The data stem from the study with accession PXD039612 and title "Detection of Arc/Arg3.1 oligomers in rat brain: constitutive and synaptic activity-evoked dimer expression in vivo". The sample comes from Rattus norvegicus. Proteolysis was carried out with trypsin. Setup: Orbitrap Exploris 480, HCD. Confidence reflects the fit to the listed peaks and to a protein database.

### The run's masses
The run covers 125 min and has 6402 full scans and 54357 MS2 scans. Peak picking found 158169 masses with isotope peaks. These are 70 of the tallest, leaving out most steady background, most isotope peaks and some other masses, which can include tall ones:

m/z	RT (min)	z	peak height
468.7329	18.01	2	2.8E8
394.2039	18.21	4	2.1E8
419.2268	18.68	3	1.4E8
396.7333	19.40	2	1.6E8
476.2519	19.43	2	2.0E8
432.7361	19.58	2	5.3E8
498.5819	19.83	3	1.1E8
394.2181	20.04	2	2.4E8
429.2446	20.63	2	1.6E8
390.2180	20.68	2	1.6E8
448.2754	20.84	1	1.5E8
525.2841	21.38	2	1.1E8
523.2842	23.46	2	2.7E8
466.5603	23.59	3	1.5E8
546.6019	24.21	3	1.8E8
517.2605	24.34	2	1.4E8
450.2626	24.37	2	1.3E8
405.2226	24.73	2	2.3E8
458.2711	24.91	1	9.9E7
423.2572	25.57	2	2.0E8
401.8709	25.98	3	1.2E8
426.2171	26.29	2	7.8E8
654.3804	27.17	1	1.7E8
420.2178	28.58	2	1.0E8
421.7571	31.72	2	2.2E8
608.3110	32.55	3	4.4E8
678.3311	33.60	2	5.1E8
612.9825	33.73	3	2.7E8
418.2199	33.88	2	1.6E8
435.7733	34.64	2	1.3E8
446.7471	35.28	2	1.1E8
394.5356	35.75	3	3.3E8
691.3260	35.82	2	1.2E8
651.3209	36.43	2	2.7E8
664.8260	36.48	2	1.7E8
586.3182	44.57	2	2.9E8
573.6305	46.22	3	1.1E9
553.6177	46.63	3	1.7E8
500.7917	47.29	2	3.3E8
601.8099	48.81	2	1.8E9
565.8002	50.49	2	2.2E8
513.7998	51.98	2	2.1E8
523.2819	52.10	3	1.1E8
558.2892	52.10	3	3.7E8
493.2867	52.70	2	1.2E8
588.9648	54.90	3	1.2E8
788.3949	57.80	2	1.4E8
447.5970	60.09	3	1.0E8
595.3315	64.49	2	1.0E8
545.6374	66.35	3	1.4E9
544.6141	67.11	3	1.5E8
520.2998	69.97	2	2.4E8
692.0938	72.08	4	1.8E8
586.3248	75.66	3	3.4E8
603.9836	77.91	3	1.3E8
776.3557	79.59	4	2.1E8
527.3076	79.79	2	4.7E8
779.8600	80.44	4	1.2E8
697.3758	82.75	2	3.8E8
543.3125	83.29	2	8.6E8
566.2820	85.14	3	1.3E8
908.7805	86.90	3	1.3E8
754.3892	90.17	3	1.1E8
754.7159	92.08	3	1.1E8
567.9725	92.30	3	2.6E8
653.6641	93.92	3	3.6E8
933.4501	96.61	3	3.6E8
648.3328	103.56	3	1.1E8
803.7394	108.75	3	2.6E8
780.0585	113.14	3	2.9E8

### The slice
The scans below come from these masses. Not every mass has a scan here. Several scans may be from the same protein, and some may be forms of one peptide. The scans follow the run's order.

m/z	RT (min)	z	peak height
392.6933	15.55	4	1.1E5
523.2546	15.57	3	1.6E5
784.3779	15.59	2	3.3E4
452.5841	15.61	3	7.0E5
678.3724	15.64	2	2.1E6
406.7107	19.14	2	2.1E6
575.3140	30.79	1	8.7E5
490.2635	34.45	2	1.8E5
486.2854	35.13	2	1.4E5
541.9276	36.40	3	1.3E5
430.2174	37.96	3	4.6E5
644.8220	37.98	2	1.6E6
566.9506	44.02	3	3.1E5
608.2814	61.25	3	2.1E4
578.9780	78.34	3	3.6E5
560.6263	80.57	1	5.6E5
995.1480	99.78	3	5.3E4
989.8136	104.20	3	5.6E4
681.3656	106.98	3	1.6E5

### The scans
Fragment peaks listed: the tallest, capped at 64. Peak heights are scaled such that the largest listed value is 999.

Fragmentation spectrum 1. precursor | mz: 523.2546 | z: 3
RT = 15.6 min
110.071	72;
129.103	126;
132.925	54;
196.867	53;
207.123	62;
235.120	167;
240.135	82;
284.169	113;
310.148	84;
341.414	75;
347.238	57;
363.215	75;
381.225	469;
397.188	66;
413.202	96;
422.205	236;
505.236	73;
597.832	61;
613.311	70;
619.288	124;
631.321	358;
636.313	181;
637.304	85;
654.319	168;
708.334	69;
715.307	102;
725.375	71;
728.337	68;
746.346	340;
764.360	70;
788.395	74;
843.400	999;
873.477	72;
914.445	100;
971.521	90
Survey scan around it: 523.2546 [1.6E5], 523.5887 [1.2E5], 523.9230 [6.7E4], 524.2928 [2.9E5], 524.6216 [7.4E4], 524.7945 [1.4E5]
Peak identities: 110.07 (imm(H)), 129.10 (y1-H2O), 207.12 (int(PH-CO)), 235.12 (int(PH)), 240.14 (b2-H2O), 284.17 (y2), 363.22 (y3-H2O), 381.23 (y3), 413.20 (y7-H2O^2), 422.21 (y7^2), 613.31 (y5-H2O), 631.32 (y5), 636.31 (b6-H2O), 637.30 (b6-NH3), 654.32 (b6), 708.33 (b7-NH3), 728.34 (y6-H2O), 746.35 (y6), 843.40 (y7), 914.45 (y8)
Interpretation: EKGPQNAPDSYPHK, probable, 90%

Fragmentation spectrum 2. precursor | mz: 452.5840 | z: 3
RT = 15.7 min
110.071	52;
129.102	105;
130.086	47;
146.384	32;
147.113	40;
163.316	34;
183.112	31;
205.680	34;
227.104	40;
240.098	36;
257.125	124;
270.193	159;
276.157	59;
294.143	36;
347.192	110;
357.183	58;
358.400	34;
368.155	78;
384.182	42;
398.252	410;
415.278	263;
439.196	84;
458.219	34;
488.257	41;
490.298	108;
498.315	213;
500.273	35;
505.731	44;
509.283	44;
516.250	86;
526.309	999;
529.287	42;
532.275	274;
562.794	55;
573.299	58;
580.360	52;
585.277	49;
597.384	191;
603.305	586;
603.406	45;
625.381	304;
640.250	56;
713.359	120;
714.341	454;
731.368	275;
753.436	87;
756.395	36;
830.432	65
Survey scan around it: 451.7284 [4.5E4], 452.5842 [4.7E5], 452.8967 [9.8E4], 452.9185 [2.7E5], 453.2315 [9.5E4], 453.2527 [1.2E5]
Peak identities: 129.10 (y1-H2O), 130.09 (y1-NH3), 147.11 (y1), 257.13 (int(QQ)), 270.19 (b2), 276.16 (y2), 347.19 (y3), 357.18 (y7-H2O^2), 398.25 (b3), 458.22 (y4-NH3), 498.32 (a4), 509.28 (b4-NH3), 526.31 (b4), 532.28 (y5), 597.38 (a5), 603.31 (y6), 625.38 (b5), 713.36 (y7-H2O), 714.34 (y7-NH3), 731.37 (y7), 753.44 (b6), 830.43 (y8)
Interpretation: RLQQVQAGQAEK, confident, 99%

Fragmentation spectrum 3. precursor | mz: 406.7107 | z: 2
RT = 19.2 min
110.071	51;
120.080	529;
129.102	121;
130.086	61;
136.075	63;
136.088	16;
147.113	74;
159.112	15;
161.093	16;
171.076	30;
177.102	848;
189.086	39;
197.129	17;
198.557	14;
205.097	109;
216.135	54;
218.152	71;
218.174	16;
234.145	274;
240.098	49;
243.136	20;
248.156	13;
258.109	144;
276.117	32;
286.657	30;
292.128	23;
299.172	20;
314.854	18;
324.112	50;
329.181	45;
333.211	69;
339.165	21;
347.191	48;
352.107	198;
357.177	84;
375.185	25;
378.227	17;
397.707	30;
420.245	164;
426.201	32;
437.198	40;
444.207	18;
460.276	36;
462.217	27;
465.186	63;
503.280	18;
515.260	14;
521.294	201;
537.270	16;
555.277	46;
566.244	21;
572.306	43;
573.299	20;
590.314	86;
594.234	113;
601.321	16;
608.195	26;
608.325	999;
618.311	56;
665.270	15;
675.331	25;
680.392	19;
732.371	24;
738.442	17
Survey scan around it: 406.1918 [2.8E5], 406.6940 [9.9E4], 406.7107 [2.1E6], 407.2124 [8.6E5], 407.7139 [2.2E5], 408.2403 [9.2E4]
Peak identities: 120.08 (imm(F)), 129.10 (y1-H2O), 130.09 (y1-NH3), 147.11 (y1), 161.09 (int(ST-CO)), 171.08 (int(ST-H2O)), 177.10 (a2), 189.09 (int(ST)), 205.10 (b2), 216.14 (y2-H2O), 234.15 (y2), 258.11 (int(STS-H2O)), 276.12 (int(STS)), 292.13 (b3), 333.21 (y3), 375.19 (int(STSV)), 397.71 (prec-H2O^2), 420.25 (y4), 503.28 (y5-H2O), 521.29 (y5), 590.31 (y6-H2O), 608.33 (y6)
Interpretation: GFSTSVSK, confident, 99%

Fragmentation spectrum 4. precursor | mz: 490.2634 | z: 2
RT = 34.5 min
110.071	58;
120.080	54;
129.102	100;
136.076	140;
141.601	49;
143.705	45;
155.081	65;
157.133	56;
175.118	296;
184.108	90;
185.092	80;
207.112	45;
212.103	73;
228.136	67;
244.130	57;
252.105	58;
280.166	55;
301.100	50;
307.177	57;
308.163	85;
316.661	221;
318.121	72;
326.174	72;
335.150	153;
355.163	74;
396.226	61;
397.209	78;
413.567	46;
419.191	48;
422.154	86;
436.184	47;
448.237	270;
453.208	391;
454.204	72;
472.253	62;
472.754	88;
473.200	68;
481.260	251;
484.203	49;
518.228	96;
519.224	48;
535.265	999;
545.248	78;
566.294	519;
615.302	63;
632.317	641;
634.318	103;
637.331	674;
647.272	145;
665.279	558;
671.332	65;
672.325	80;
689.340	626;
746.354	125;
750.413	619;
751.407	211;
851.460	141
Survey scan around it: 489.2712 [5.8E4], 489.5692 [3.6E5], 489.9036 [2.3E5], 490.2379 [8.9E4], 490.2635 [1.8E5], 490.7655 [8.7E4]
Peak identities: 136.08 (imm(Y)), 175.12 (y1), 212.10 (b2-H2O), 326.17 (b3-NH3), 396.23 (b4-H2O), 397.21 (b4-NH3), 436.18 (y3-NH3), 453.21 (y3), 481.26 (prec-H2O^2), 566.29 (y4), 637.33 (y5), 750.41 (y6), 851.46 (y7)
Interpretation: QTLAIYDR, confident, 99%
Probable second peptide in the scan: KDYEEIGPSIC(cam)R, charge 3, m/z 489.57; its peaks: 244.13 (b2), 335.15 (y2), 535.27 (y4), 632.32 (y5), 665.28 (b5), 689.34 (y6)

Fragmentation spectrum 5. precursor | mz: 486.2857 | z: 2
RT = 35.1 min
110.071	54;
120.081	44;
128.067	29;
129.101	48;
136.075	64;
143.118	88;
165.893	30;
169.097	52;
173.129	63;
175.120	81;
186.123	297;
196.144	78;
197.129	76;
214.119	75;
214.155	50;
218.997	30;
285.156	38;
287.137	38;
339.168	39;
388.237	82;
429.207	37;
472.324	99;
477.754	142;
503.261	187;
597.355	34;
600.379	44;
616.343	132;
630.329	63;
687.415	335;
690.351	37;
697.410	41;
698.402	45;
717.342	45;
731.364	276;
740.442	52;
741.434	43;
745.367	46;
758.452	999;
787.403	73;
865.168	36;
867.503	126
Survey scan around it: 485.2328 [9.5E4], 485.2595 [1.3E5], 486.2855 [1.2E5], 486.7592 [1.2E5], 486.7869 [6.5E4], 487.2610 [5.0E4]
Peak identities: 175.12 (y1), 186.12 (a2), 214.12 (b2), 285.16 (b3), 287.14 (int(ASQ)), 472.32 (y4), 600.38 (y5), 687.42 (y6), 740.44 (y7-H2O), 741.43 (y7-NH3), 758.45 (y7)
Interpretation: NVASQLAIR, confident, 99%

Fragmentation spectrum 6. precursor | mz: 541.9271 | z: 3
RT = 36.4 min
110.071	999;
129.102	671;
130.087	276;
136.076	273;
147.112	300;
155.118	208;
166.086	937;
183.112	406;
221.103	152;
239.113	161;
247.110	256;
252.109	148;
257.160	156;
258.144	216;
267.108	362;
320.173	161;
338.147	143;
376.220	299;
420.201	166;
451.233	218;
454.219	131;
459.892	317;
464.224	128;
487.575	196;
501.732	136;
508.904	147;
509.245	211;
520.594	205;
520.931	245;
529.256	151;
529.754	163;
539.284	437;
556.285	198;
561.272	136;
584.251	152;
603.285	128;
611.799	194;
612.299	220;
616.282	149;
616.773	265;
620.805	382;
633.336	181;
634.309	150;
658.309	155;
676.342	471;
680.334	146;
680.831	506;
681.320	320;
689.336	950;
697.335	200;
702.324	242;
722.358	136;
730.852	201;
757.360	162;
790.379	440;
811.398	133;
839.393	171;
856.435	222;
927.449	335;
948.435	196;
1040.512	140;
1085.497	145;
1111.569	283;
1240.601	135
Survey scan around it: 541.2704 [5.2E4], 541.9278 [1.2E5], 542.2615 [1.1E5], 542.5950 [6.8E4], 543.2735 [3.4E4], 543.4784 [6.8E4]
Peak identities: 129.10 (y1-H2O), 130.09 (y1-NH3), 136.08 (imm(Y)), 147.11 (y1), 561.27 (b9^2), 616.28 (b10-H2O^2), 616.77 (b10-NH3^2), 658.31 (y11-NH3^2), 676.34 (b5), 948.44 (y8)
Interpretation: KYNNRC(cam)LDGQPMK, likely, 75%

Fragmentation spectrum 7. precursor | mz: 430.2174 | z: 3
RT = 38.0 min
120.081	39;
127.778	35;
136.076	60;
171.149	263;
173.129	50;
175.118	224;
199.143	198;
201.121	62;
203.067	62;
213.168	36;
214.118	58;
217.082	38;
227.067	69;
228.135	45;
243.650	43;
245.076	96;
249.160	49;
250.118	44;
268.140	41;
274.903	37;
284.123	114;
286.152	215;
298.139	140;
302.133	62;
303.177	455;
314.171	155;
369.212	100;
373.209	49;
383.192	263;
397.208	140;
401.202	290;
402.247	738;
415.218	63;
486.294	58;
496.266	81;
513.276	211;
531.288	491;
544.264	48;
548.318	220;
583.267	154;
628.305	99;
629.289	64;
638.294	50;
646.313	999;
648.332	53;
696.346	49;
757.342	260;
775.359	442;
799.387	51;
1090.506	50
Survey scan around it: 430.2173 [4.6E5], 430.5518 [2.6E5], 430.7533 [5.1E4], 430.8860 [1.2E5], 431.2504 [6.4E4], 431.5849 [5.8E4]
Peak identities: 171.15 (a2), 173.13 (int(SI-CO)), 175.12 (y1), 199.14 (b2), 201.12 (int(SI)), 203.07 (int(DS)), 217.08 (int(ED-CO)), 227.07 (int(ED-H2O)), 228.14 (int(VQ)), 245.08 (int(ED)), 284.12 (int(VDS-H2O)), 286.15 (y2-NH3), 302.13 (int(VDS)), 303.18 (y2), 314.17 (b3), 373.21 (a4), 383.19 (b4-H2O), 401.20 (b4), 402.25 (y3), 415.22 (int(VDSI)), 513.28 (y4-H2O), 531.29 (y4), 628.31 (y5-H2O), 629.29 (y5-NH3), 646.31 (y5), 757.34 (y6-H2O), 775.36 (y6), 1090.51 (y9)
Interpretation: VVDSIEDEVQR, confident, 99%

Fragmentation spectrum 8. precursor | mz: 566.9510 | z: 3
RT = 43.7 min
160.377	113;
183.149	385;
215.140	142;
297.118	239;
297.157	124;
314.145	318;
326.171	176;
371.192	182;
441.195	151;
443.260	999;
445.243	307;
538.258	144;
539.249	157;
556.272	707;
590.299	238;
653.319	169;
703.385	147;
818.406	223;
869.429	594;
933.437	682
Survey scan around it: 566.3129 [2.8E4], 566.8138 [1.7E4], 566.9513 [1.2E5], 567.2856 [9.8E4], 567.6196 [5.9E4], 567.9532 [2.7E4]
Peak identities: 215.14 (a2), 297.16 (int(PAQ)), 314.15 (int(QGQ)), 326.17 (int(PID)), 371.19 (b3), 441.20 (int(PIDD)), 443.26 (y4), 538.26 (b5-H2O), 539.25 (b5-NH3), 556.27 (b5), 590.30 (y5), 653.32 (b6), 703.39 (y6), 818.41 (y7), 933.44 (y8)
Interpretation: LEQGQPIDDLM(ox)PAQK, confident, 99%

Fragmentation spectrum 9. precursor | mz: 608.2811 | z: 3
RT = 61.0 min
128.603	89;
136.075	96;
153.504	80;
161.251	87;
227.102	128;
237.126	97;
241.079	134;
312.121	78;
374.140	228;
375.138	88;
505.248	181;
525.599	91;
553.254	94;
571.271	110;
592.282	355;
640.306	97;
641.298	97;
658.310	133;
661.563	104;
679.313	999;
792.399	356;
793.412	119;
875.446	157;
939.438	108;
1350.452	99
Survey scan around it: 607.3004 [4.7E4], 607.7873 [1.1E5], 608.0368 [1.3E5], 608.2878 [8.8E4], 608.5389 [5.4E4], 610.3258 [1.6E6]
Peak identities: 227.10 (int(PE)), 241.08 (b2-NH3), 312.12 (b3-NH3), 374.14 (int(PEM(ox))), 505.25 (y4), 553.25 (b5-H2O), 571.27 (b5), 592.28 (y5), 658.31 (b6), 679.31 (y6), 792.40 (y7), 939.44 (y8)
Interpretation: QEAELSPEM(ox)ISSGSWR, probable, 90%

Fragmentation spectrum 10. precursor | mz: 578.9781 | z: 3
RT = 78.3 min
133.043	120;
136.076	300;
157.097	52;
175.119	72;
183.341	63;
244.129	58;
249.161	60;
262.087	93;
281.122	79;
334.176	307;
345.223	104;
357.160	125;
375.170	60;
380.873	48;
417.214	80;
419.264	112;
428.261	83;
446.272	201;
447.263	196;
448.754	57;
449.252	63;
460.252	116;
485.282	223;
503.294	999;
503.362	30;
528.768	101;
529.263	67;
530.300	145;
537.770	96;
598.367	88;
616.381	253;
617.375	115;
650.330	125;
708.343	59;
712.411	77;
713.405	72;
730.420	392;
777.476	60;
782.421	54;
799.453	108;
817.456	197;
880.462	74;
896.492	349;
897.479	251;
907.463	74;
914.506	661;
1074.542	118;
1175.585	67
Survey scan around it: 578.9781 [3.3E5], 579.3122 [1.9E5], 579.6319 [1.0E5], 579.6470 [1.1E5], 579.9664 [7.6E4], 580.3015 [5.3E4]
Peak identities: 133.04 (imm(C(cam))), 136.08 (imm(Y)), 175.12 (y1), 262.09 (int(TC(cam))), 334.18 (b3), 345.22 (y3), 357.16 (int(LTC(cam)-H2O)), 375.17 (int(LTC(cam))), 419.26 (a4), 428.26 (y4-H2O), 446.27 (y4), 447.26 (b4), 448.75 (y9-H2O^2), 449.25 (y9-H2O^2 isotope), 485.28 (y5-H2O), 503.29 (y5), 528.77 (y10-H2O^2), 529.26 (y10-NH3^2), 537.77 (y10^2), 598.37 (y6-H2O), 616.38 (y6), 712.41 (y7-H2O), 730.42 (y7), 817.46 (y8), 896.49 (y9-H2O), 897.48 (y9-NH3), 914.51 (y9), 1074.54 (y10), 1175.59 (y11)
Interpretation: LGYILTC(cam)PSNLGTGLR, confident, 99%

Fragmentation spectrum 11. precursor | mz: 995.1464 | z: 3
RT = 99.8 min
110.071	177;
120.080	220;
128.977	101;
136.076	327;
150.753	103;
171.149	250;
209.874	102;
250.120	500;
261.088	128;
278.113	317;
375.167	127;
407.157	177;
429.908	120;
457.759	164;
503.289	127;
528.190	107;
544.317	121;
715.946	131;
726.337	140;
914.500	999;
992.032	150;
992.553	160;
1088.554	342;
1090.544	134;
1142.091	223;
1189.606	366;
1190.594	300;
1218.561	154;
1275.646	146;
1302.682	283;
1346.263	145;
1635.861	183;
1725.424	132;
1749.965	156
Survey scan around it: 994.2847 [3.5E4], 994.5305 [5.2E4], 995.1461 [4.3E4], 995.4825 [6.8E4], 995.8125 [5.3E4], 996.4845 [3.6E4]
Peak identities: 110.07 (imm(H)), 120.08 (imm(F)), 136.08 (imm(Y)), 250.12 (a2), 261.09 (b2-NH3), 278.11 (b2), 407.16 (b3), 457.76 (y9^2), 503.29 (y5), 914.50 (y9), 992.03 (y18^2), 1088.55 (y10), 1142.09 (y20^2), 1189.61 (y11), 1302.68 (y12), 1635.86 (y15)
Interpretation: NYEFM(ox)WNPHLGYILTC(pam)PSNLGTGLR, possible, 40%

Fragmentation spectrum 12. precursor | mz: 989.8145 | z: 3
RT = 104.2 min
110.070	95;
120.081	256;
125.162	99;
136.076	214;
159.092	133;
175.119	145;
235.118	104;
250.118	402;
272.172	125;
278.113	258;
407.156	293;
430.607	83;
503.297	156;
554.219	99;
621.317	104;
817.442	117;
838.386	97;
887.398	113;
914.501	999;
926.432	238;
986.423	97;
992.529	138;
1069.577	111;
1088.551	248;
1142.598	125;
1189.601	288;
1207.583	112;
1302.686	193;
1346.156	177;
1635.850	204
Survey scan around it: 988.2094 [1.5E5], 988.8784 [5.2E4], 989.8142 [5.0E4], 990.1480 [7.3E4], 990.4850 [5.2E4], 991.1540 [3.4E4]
Peak identities: 110.07 (imm(H)), 120.08 (imm(F)), 136.08 (imm(Y)), 159.09 (imm(W)), 175.12 (y1), 235.12 (int(PH)), 250.12 (a2), 278.11 (b2), 407.16 (b3), 503.30 (y5), 554.22 (b4), 817.44 (y8), 914.50 (y9), 1088.55 (y10), 1189.60 (y11), 1302.69 (y12), 1635.85 (y15)
Interpretation: NYEFMWNPHLGYILTC(pam)PSNLGTGLR, possible, 40%

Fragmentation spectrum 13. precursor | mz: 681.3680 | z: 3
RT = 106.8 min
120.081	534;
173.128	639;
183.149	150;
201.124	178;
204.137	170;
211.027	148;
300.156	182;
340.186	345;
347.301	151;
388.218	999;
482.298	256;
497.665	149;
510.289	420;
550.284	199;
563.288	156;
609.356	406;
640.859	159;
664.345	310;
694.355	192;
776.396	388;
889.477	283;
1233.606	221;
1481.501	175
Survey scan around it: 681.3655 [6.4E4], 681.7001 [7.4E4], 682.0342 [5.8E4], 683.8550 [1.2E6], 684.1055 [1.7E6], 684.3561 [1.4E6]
Peak identities: 173.13 (a2), 201.12 (b2), 204.14 (y2), 300.16 (int(LEG)), 340.19 (int(PLE)), 388.22 (y4), 510.29 (int(PLEGL)), 609.36 (int(PLEGLV)), 776.40 (y7), 889.48 (y8), 1233.61 (y11)
Interpretation: SIPLEGLVQSELM(ox)QLPSGK, probable, 90%

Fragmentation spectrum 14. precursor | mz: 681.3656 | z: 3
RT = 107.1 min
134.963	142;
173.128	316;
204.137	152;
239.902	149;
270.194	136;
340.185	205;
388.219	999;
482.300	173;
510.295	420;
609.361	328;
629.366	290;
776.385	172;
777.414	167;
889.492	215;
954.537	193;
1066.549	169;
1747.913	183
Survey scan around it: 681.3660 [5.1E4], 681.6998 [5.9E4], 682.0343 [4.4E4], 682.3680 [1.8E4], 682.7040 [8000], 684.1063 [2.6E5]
The same precursor as scan 13 and at about the same time. Recurring here: scan 13's y2, y4, y7 and y8.
Peak identities: 173.13 (a2), 204.14 (y2), 388.22 (y4), 510.30 (int(PLEGL)), 609.36 (int(PLEGLV)), 629.37 (y6), 776.39 (y7), 889.49 (y8), 954.54 (y9-CH4SO)
Interpretation: SIPLEGLVQSELM(ox)QLPSGK, probable, 90%

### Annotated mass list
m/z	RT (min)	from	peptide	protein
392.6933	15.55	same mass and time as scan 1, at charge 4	EKGPQNAPDSYPHK	Plrg1
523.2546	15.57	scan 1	EKGPQNAPDSYPHK	Plrg1
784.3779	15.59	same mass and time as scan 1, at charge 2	EKGPQNAPDSYPHK	Plrg1
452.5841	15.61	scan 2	RLQQVQAGQAEK	Farsa
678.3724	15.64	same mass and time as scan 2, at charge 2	RLQQVQAGQAEK	Farsa
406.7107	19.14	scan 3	GFSTSVSK	Farsa
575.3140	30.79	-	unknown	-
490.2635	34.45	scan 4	QTLAIYDR	Mrpl45
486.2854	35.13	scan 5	NVASQLAIR	Mrpl45
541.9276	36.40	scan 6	KYNNRC(cam)LDGQPMK (uncertain)	Poldip3, if the peptide is right
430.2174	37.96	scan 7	VVDSIEDEVQR	Farsa
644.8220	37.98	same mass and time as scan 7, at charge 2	VVDSIEDEVQR	Farsa
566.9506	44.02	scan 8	LEQGQPIDDLM(ox)PAQK	Ckb
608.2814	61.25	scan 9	QEAELSPEM(ox)ISSGSWR	Farsa
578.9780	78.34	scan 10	LGYILTC(cam)PSNLGTGLR	Ckb (or a close relative)
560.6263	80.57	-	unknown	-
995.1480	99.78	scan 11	NYEFM(ox)WNPHLGYILTC(pam)PSNLGTGLR (only a guess)	Ckb, if the peptide is right
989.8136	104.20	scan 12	NYEFMWNPHLGYILTC(pam)PSNLGTGLR (only a guess)	Ckb, if the peptide is right
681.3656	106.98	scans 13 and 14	SIPLEGLVQSELM(ox)QLPSGK	Farsa

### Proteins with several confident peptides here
- Scans 2, 3, 7, 9, 13 and 14: 5 peptides of Phenylalanine--tRNA ligase alpha subunit (Farsa, Q505J8). These scans cover residues 83-101, 128-150 and 180-203 of its 508 residues.
- Scans 4 and 5: 2 peptides of Large ribosomal subunit protein mL45 (Mrpl45, A0A8I5ZTB9). These scans cover residues 115-123 and 208-215 of its 308 residues.
- Scans 8 and 10: 2 peptides of Creatine kinase B-type (Ckb, P07335). These scans cover residues 277-292 and 367-381 of its 381 residues. 1 of the peptides could also come from a close relative. Scans 11 and 12 may belong here too.